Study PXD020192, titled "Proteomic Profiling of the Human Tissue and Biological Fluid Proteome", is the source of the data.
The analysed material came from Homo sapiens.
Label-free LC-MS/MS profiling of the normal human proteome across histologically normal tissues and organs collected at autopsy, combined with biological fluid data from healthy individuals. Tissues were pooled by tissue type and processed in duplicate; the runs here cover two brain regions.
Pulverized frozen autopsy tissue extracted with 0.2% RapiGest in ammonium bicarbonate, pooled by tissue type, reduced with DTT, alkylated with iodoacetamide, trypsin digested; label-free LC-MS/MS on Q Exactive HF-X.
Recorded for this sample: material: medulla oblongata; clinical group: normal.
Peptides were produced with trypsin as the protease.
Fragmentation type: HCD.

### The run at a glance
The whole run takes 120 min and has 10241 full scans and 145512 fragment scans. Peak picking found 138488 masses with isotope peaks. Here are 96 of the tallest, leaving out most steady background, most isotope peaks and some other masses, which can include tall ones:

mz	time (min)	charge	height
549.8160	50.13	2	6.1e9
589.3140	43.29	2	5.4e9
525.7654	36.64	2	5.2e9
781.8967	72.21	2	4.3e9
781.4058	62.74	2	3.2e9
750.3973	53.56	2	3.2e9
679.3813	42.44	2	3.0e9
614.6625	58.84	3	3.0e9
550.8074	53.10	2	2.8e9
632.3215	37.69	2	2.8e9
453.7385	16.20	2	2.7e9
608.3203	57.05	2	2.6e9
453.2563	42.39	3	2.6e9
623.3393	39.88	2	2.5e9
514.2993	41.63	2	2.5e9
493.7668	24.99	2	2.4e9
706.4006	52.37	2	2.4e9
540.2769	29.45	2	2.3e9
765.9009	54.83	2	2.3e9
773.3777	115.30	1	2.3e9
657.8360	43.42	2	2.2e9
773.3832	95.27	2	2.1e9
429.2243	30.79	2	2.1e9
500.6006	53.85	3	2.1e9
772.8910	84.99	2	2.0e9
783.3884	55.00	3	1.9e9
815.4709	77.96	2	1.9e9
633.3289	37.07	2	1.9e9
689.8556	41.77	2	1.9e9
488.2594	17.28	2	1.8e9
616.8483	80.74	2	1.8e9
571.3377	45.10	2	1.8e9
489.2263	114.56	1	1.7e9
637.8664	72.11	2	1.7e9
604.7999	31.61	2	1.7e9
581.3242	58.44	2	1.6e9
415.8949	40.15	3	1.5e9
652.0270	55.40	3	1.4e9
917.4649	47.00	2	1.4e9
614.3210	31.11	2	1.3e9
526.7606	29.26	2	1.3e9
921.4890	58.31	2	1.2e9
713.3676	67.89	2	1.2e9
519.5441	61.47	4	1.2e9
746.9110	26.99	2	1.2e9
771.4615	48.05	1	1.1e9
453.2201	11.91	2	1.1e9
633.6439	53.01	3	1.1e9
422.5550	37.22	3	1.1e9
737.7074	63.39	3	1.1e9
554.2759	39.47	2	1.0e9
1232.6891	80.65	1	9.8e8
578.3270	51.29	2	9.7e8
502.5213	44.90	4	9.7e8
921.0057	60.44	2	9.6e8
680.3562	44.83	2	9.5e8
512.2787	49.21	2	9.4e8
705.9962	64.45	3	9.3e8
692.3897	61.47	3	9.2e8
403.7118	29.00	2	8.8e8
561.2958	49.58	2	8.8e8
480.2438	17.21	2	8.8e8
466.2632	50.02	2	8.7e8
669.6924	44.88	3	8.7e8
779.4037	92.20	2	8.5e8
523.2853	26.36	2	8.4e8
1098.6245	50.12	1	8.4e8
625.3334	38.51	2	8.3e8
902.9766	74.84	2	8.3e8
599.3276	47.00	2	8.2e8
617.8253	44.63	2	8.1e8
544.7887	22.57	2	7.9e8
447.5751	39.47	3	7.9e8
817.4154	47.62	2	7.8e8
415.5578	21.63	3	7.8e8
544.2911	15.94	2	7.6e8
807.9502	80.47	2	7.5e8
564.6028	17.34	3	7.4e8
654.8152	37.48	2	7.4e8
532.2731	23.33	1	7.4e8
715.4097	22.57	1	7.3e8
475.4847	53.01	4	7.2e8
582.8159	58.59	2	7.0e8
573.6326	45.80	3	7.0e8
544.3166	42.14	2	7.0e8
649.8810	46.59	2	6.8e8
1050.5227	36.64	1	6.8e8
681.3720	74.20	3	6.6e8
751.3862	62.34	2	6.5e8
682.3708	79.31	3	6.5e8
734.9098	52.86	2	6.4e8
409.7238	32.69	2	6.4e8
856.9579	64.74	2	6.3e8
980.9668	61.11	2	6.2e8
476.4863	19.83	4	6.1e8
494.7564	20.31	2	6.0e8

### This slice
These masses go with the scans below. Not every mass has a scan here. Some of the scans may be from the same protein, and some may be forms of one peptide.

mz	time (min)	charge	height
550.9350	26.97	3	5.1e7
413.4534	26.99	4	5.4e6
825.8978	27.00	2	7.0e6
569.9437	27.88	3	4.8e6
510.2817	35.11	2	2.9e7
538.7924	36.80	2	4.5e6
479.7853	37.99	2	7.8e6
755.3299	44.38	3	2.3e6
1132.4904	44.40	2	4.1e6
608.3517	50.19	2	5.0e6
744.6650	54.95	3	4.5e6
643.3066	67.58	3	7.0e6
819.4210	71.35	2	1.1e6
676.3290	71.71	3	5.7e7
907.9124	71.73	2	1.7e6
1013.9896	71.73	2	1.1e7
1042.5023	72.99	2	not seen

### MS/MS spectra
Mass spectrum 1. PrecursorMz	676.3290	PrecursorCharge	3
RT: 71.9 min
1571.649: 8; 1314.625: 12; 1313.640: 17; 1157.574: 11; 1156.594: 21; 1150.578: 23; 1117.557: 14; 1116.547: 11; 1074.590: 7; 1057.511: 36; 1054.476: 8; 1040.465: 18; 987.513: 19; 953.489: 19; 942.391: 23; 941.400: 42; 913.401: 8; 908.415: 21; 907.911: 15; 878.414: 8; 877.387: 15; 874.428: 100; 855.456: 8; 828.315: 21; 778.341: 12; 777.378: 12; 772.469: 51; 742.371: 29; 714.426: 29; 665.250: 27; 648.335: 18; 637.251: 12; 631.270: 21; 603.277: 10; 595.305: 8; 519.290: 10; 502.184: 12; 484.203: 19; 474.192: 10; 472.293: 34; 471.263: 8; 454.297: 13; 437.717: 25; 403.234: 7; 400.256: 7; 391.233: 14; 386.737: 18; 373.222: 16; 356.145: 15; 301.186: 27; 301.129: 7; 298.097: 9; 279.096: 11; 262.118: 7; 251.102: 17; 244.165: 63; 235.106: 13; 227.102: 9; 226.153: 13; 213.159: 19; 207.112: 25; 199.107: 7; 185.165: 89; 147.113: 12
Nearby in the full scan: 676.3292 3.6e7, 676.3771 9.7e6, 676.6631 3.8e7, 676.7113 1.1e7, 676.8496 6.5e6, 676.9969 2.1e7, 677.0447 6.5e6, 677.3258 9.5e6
Ion assignments:
y1: 147.113
y2: 244.165
y3: 391.233
y4: 519.290
y5: 648.335
y6: 777.378
y7: 874.428
y7^2+: 437.717
y8: 987.513
y9: 1150.578
y10: 1313.640
y14^2+: 907.911
b2: 213.159
b8: 1040.465
y2-H2O: 226.153
y3-H2O: 373.222
a2: 185.165
internal PEE: 356.145
internal PEEQ: 484.203
internal GFC(+57.02)H: 502.184
internal PEEQF: 631.270
y14^2+ isotope: 908.415
Top candidate: VLGFC(+57.02)HYYLPEEQFPK, almost certain
Source protein: Sodium/potassium-transporting ATPase subunit alpha-3 (ATP1A3, P13637)

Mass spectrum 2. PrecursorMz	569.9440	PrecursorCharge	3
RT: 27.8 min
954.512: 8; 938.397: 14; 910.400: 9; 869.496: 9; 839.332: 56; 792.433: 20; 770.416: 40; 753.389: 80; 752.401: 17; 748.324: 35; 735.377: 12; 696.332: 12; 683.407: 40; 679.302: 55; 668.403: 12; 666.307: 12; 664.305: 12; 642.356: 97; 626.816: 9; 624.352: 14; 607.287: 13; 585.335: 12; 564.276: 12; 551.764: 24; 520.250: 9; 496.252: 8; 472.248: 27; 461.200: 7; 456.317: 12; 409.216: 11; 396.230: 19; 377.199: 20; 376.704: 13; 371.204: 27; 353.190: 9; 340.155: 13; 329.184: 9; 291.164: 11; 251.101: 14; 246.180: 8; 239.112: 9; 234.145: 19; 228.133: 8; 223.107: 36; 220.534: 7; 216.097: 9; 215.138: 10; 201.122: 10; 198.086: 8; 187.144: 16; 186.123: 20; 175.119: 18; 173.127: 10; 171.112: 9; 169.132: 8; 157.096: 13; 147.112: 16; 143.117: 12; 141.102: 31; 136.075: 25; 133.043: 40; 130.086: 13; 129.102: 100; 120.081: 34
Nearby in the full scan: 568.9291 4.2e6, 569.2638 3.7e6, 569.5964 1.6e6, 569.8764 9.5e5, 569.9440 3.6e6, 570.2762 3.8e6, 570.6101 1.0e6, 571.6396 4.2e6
Ion assignments:
y1: 147.112
y2: 234.145
y3: 371.204
y4: 472.248
y5: 585.335
y6: 642.356
y7: 770.416
b1: 186.123
b4: 564.276
b5: 679.302
b5^2+: 340.155
b6: 839.332
b7: 938.397
y1-H2O: 129.102
y1-NH3: 130.086
y3-H2O: 353.190
y6-H2O: 624.352
y7-H2O: 752.401
y7-NH3: 753.389
y7-H2O^2+: 376.704
y7-NH3^2+: 377.199
internal GL-CO: 143.117
internal GL: 171.112
internal LT-CO: 187.144
internal NT-H2O: 198.086
internal LT: 215.138
internal NT: 216.097
internal VQ: 228.133
internal TH: 239.112
internal GLTH: 409.216
immonium C(cam): 133.043
immonium Y: 136.075
Top candidate: (+57.02)-KYNTDC(+57.02)VQGLTHSK, more likely than not or K(+57.02)YNTDC(+57.02)VQGLTHSK, less likely
Source protein: Sodium/potassium-transporting ATPase subunit alpha-3 (ATP1A3, P13637)

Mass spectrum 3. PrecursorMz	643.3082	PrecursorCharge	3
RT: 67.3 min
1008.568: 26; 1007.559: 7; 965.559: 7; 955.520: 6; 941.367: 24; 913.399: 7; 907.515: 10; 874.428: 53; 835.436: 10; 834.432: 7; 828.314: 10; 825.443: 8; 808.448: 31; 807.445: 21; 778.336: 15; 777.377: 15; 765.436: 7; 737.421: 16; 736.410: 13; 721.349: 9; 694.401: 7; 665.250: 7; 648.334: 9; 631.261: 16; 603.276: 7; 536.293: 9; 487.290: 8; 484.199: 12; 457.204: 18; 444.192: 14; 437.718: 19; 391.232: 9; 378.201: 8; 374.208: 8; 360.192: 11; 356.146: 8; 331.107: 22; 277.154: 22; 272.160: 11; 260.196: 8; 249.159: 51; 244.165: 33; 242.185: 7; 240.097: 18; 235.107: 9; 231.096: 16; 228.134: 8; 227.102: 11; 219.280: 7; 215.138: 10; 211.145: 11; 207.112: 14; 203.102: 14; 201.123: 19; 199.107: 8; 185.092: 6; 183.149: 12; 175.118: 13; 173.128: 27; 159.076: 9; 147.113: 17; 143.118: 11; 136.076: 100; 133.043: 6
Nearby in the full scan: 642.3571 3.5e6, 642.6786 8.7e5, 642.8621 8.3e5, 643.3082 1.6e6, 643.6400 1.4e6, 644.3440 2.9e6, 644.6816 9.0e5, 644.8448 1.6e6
Compared with scan 1, this peptide measures about 99.06 Da lighter. Shared peaks include that scan's y1, y2, y3, y5, y6, y7 and y7^2+.
Ion assignments:
y1: 147.113
y2: 244.165
y3: 391.232
y5: 648.334
y6: 777.377
y7: 874.428
y7^2+: 437.718
b6: 778.336
y3-NH3: 374.208
a2: 143.118
internal PEE: 356.146
internal PEEQ: 484.199
immonium C(cam): 133.043
immonium Y: 136.076
Top candidate: LGFC(+57.02)HYYLPEEQFPK, almost certain
Source protein: Sodium/potassium-transporting ATPase subunit alpha-3 (ATP1A3, P13637)

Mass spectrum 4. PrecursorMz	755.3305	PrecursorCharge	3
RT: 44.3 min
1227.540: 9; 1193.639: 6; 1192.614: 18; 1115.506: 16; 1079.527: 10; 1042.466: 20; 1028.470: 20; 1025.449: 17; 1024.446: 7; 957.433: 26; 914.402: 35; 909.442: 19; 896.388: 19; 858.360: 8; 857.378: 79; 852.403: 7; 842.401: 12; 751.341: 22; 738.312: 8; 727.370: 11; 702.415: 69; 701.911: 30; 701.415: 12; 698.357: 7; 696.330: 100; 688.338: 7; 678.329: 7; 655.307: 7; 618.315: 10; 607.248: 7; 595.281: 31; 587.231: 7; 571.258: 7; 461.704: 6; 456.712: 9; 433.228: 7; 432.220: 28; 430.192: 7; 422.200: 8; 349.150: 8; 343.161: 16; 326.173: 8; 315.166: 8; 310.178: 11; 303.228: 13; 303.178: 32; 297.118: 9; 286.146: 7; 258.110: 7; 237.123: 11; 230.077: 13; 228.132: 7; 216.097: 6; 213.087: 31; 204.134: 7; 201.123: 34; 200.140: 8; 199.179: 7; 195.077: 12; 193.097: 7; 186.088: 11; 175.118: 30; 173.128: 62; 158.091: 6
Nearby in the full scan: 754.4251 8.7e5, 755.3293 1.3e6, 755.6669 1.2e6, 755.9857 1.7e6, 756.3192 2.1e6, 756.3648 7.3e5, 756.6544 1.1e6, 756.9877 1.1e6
Ion assignments:
y1: 175.118
y2: 303.178
y3: 432.220
y4: 595.281
y5: 696.330
y6: 914.402
y7: 1042.466
y9: 1227.540
b2: 201.123
b3: 315.166
b4: 430.192
y1-NH3: 158.091
y6-H2O: 896.388
y7-H2O: 1024.446
a2: 173.128
internal GQ: 186.088
internal ND: 230.077
internal EQ: 258.110
internal NDL: 343.161
internal YGQ: 349.150
Top candidate: TVNDLEDSYGQQW(+31.99)TYEQR, highly likely
Source protein: Sodium/potassium-transporting ATPase subunit alpha-3 (ATP1A3, P13637)

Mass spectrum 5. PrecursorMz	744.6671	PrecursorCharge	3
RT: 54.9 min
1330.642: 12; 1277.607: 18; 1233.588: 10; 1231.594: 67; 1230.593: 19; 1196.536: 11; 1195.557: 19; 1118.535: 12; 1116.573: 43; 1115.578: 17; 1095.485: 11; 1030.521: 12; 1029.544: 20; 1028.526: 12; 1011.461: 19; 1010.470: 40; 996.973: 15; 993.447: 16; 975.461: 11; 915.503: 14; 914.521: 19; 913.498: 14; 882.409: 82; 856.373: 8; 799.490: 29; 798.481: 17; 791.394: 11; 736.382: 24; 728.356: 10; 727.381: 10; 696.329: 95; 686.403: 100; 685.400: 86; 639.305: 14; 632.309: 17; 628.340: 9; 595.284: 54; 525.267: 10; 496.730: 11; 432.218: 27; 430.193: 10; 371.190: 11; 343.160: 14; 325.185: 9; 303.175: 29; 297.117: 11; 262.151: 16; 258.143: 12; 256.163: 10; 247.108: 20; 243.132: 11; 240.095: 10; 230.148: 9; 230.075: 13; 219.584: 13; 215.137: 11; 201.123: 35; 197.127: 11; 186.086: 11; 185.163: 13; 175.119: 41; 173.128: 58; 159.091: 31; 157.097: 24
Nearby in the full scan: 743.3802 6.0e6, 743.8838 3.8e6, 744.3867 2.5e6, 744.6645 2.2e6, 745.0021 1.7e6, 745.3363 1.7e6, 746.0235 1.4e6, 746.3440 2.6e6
Compared with scan 4, this peptide measures about 31.99 Da lighter. Recurring here: that scan's b2, b4, y1, y2, y3, y4 and y5. Shifted by that mass: that scan's y6 to 882.409, y7 to 1010.470, y9 to 1195.557.
Ion assignments:
y1: 175.119
y2: 303.175
y3: 432.218
y4: 595.284
y5: 696.329
y6: 882.409
y7: 1010.470
y9: 1195.557
b2: 201.123
b4: 430.193
y7-NH3: 993.447
y7-H2O^2+: 496.730
b5-H2O: 525.267
b8-H2O: 856.373
a2: 173.128
internal NDL: 343.160
immonium W: 159.091
Top candidate: TVNDLEDSYGQQWTYEQR, almost certain
Source protein: Sodium/potassium-transporting ATPase subunit alpha-3 (ATP1A3, P13637)

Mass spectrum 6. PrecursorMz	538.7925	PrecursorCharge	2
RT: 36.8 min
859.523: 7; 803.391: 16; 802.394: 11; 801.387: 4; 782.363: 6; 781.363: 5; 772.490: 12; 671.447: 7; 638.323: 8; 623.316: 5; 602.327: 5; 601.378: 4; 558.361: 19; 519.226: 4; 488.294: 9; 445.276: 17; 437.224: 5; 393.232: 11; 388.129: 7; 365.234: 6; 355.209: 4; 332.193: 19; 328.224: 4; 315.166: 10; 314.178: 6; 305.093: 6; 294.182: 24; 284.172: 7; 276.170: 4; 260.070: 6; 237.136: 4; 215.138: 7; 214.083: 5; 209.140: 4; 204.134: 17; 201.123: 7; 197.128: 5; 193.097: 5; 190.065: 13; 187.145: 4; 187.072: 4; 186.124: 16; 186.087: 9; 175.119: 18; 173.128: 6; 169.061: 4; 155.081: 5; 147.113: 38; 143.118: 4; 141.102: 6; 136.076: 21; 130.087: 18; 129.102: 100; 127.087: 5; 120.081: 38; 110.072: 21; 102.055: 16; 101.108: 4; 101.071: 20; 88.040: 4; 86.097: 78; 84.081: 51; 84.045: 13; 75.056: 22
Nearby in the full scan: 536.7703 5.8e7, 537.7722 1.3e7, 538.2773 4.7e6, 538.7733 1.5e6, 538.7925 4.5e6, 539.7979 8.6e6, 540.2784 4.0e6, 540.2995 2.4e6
Ion assignments:
y1: 147.113
y2: 204.134
y3: 332.193
y4: 445.276
y5: 558.361
y6: 671.447
y7: 772.490
y8: 859.523
b2: 305.093
b4: 519.226
y1-H2O: 129.102
y1-NH3: 130.087
y2-H2O: 186.124
y3-NH3: 315.166
b3-H2O: 388.129
a1: 190.065
internal TIL: 328.224
immonium Q-NH3: 84.045
immonium K-NH3: 84.081
immonium L/I: 86.097
immonium Q: 101.071
immonium K: 101.108
Top candidate: (+57.02)-C(+57.02)STILLQGK, highly likely
Source protein: Sodium/potassium-transporting ATPase subunit alpha-3 (ATP1A3, P13637)

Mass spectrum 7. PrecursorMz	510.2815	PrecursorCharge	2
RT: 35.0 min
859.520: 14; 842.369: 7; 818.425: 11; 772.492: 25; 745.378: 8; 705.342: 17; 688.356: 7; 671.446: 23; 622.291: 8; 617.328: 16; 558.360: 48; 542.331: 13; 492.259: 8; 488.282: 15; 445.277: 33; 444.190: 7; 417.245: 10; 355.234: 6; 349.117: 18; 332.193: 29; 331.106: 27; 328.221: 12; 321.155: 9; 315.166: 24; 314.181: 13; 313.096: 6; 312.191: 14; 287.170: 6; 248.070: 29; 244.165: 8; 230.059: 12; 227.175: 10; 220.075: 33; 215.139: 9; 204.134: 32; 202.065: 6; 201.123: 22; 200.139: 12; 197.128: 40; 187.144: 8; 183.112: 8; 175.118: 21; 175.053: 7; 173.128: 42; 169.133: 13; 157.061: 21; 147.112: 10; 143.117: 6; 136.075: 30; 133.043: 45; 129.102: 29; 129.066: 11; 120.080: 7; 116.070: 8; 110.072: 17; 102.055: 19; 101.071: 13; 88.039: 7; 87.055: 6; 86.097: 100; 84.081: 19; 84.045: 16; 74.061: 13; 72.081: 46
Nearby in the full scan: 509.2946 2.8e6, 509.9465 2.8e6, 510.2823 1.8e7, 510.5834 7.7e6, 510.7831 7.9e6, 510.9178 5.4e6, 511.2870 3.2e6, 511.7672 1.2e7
Compared with scan 6, the neutral mass is about 57.02 Da lighter. Shared peaks include that scan's y1, y2, y3, y4, y5, y6, y7 and y8. Shifted by that mass: scan 6's b2 to 248.070.
Ion assignments:
y1: 147.112
y2: 204.134
y3: 332.193
y4: 445.277
y5: 558.360
y6: 671.446
y7: 772.492
y8: 859.520
b2: 248.070
b3: 349.117
y1-H2O: 129.102
y3-H2O: 314.181
y3-NH3: 315.166
b2-H2O: 230.059
b3-H2O: 331.106
b4-H2O: 444.190
a1: 133.043
a2: 220.075
internal TI-CO: 187.144
internal TI-H2O: 197.128
internal TI: 215.139
internal IL: 227.175
internal TIL: 328.221
internal LLQ: 355.234
immonium T: 74.061
immonium Q-NH3: 84.045
immonium K-NH3: 84.081
immonium L/I: 86.097
immonium Q: 101.071
Top candidate: C(+57.02)STILLQGK, almost certain
Source protein: Sodium/potassium-transporting ATPase subunit alpha-3 (ATP1A3, P13637)

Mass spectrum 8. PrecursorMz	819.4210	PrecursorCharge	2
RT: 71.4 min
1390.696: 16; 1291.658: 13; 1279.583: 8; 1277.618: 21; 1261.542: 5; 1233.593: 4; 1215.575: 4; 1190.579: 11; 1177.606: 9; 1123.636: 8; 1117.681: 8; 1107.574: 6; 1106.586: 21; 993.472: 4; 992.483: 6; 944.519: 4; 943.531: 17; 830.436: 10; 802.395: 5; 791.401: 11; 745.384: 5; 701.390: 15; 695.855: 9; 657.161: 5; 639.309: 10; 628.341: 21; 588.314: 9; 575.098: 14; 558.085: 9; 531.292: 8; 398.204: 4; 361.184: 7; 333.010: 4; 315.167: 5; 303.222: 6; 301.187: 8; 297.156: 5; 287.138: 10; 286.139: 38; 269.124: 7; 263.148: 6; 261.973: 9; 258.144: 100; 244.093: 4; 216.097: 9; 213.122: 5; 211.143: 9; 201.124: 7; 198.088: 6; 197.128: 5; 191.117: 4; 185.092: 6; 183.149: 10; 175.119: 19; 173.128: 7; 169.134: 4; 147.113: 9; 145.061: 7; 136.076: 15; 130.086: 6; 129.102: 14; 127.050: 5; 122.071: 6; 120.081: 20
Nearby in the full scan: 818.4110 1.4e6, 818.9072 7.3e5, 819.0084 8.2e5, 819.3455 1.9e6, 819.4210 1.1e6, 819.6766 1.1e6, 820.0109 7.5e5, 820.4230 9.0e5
Ion assignments:
y1: 175.119
y3: 361.184
y5: 531.292
y6: 588.314
y7: 701.390
y8: 830.436
y9: 943.531
y10: 1106.586
y11: 1177.606
y12: 1291.658
y2-NH3: 287.138
a2: 191.117
immonium F: 120.081
immonium Y: 136.076
Top candidate: AFQNAYLELGGLGER, almost certain
Source protein: Sodium/potassium-transporting ATPase subunit alpha-3 (ATP1A3, P13637) (or a close relative)

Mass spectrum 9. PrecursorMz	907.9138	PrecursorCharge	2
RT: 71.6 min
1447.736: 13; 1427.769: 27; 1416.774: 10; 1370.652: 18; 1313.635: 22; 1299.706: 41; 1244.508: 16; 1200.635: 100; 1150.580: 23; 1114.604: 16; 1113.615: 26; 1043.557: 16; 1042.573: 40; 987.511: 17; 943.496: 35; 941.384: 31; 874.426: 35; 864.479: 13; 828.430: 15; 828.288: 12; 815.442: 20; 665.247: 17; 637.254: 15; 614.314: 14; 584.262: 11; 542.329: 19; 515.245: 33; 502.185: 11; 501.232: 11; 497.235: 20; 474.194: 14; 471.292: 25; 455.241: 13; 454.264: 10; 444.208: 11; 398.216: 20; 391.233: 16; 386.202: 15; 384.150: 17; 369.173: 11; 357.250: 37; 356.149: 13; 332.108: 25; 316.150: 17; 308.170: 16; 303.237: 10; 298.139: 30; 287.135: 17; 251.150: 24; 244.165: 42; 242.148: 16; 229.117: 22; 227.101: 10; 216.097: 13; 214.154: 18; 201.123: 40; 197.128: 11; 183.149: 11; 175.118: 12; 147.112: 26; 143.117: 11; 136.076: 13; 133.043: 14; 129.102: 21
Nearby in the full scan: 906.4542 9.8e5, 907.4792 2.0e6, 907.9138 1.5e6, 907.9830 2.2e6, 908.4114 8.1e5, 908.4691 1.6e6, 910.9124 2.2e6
Against scan 3, the neutral mass is about 113.09 Da lighter. Recurring here: that scan's y1, y2, y3 and y7. Moved by the same mass: scan 3's b6 to 665.247 (b5 here).
Ion assignments:
y1: 147.112
y2: 244.165
y3: 391.233
y7: 874.426
y8: 987.511
y9: 1150.580
y10: 1313.635
b4: 502.185
b5: 665.247
y1-H2O: 129.102
a4: 474.194
a5: 637.254
immonium C(cam): 133.043
immonium Y: 136.076
Top candidate: GFC(+57.02)HYYLPEEQFPK, almost certain
Source protein: Sodium/potassium-transporting ATPase subunit alpha-3 (ATP1A3, P13637)

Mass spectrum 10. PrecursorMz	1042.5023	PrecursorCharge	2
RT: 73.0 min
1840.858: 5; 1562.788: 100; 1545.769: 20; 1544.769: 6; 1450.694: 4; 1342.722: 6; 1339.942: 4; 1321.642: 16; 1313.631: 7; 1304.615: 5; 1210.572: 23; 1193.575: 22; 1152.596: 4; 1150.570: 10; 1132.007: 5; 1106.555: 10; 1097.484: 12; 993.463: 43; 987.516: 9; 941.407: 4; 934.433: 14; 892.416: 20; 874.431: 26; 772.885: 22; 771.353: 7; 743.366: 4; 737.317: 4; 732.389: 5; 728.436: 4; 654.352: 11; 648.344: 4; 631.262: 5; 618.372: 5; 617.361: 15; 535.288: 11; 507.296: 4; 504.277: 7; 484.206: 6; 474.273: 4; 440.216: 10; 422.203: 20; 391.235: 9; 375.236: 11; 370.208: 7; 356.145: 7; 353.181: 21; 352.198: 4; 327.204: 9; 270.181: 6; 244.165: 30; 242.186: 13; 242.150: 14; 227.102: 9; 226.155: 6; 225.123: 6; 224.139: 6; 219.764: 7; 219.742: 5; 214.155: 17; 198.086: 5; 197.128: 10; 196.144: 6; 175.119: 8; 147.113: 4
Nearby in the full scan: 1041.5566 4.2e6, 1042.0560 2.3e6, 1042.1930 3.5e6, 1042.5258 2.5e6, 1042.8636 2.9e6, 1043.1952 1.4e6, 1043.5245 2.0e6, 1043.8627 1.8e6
Relative to scan 1, the neutral mass is about 57.02 Da heavier. The peaks in common include that scan's y1, y2, y3, y5, y7, y8, y9 and y10. Shifted by that mass: scan 1's b2 to 270.181, b8 to 1097.484.
Ion assignments:
y1: 147.113
y2: 244.165
y3: 391.235
y5: 648.344
y7: 874.431
y8: 987.516
y9: 1150.570
y10: 1313.631
y11: 1450.694
b2: 270.181
b3: 327.204
b4: 474.273
b6: 771.353
b7: 934.433
b8: 1097.484
b9: 1210.572
b14: 1840.858
y2-H2O: 226.155
a2: 242.186
a6: 743.366
internal PEE: 356.145
internal YYL: 440.216
internal PEEQ: 484.206
Top candidate: (+57.02)-VLGFC(+57.02)HYYLPEEQFPK, more likely than not
Source protein: Sodium/potassium-transporting ATPase subunit alpha-3 (ATP1A3, P13637), if the peptide is right

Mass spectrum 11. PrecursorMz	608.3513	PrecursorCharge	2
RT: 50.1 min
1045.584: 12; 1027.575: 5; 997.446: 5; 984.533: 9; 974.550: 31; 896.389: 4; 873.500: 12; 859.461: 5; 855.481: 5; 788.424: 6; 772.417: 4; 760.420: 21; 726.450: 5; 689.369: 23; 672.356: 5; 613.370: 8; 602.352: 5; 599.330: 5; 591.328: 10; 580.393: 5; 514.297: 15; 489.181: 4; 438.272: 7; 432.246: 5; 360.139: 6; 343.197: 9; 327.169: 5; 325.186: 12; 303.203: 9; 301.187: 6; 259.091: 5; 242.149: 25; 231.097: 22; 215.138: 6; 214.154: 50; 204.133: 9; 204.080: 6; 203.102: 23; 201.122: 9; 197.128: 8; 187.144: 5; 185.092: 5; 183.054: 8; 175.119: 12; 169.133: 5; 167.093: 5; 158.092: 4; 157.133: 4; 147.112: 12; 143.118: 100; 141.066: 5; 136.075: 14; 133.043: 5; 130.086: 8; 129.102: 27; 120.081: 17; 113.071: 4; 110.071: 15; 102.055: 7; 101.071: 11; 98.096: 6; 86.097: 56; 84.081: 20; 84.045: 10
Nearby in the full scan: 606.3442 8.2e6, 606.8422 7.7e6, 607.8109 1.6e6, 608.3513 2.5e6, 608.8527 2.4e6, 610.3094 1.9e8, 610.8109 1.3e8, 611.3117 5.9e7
Ion assignments:
y1: 147.112
y2: 204.133
y3: 303.203
y4: 432.246
y6: 602.352
y8: 760.420
y9: 873.500
y10: 974.550
y11: 1045.584
b2: 242.149
b3: 343.197
y1-H2O: 129.102
y1-NH3: 130.086
y7-NH3: 672.356
y9-H2O: 855.481
y11-H2O: 1027.575
y11-H2O^2+: 514.297
b3-H2O: 325.186
b4-H2O: 438.272
a1: 143.118
a2: 214.154
internal TL-CO: 187.144
internal TL-H2O: 197.128
internal TL: 215.138
immonium E-H2O: 84.045
immonium K-NH3: 84.081
immonium L/I: 86.097
immonium E: 102.055
Top candidate: (+57.02)-IATLASGLEVGK, highly likely
Source protein: Sodium/potassium-transporting ATPase subunit alpha-3 (ATP1A3, P13637)

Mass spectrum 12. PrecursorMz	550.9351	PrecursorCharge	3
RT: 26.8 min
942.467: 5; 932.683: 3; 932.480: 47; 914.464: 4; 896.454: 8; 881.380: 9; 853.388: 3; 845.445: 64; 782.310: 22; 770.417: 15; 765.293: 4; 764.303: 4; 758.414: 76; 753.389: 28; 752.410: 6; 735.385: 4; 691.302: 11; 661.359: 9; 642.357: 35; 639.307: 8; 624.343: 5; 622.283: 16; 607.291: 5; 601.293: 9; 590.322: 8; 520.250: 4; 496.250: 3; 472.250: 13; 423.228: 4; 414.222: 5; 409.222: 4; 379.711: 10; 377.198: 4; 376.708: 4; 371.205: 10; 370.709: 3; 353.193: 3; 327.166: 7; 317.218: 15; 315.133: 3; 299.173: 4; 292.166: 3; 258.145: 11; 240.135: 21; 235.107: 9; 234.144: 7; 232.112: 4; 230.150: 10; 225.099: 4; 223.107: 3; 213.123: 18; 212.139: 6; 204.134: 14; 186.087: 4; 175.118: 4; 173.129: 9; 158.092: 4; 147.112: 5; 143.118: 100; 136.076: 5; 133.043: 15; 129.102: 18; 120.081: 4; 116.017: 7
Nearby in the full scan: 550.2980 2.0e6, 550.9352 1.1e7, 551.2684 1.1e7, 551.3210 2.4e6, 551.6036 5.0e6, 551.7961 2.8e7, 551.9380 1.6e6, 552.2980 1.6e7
Ion assignments:
y1: 147.112
y2: 234.144
y3: 371.205
y4: 472.250
y6: 642.357
y7: 770.417
b2: 292.166
b5: 622.283
b6: 782.310
b7: 881.380
y1-H2O: 129.102
y3-H2O: 353.193
y6-H2O: 624.343
y7-H2O: 752.410
y7-NH3: 753.389
y7-H2O^2+: 376.708
y7-NH3^2+: 377.198
b6-H2O: 764.303
b6-NH3: 765.293
a7: 853.388
internal QGL: 299.173
internal GLTH: 409.222
immonium C(cam): 133.043
immonium Y: 136.076
Top candidate: KYNTDC(+57.02)VQGLTHSK, almost certain
Source protein: Sodium/potassium-transporting ATPase subunit alpha-3 (ATP1A3, P13637)

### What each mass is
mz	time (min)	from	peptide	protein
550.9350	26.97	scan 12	KYNTDC(+57.02)VQGLTHSK	ATP1A3
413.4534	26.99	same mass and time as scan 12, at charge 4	KYNTDC(+57.02)VQGLTHSK	ATP1A3
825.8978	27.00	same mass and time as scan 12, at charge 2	KYNTDC(+57.02)VQGLTHSK	ATP1A3
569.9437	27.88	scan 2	(+57.02)-KYNTDC(+57.02)VQGLTHSK (site uncertain)	ATP1A3
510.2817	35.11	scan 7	C(+57.02)STILLQGK	ATP1A3
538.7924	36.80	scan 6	(+57.02)-C(+57.02)STILLQGK	ATP1A3
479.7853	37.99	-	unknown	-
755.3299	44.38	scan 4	TVNDLEDSYGQQW(+31.99)TYEQR	ATP1A3
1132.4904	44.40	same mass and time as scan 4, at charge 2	TVNDLEDSYGQQW(+31.99)TYEQR	ATP1A3
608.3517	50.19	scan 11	(+57.02)-IATLASGLEVGK	ATP1A3
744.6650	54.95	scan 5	TVNDLEDSYGQQWTYEQR	ATP1A3
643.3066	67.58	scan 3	LGFC(+57.02)HYYLPEEQFPK	ATP1A3
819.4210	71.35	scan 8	AFQNAYLELGGLGER	ATP1A3 (or a close relative)
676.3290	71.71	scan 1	VLGFC(+57.02)HYYLPEEQFPK	ATP1A3
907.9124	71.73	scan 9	GFC(+57.02)HYYLPEEQFPK	ATP1A3
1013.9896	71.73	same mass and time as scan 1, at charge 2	VLGFC(+57.02)HYYLPEEQFPK	ATP1A3
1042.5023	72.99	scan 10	(+57.02)-VLGFC(+57.02)HYYLPEEQFPK (uncertain)	ATP1A3, if the peptide is right

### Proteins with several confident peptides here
- Scans 1, 2, 3, 4, 5, 6, 7, 8, 9, 11 and 12: 8 peptides of Sodium/potassium-transporting ATPase subunit alpha-3 (ATP1A3, P13637). These scans cover residues 44-57, 260-271, 508-516, 527-557 and 884-901 of its 1013 residues. 1 of the peptides could also come from a close relative. Scan 10 may belong here too.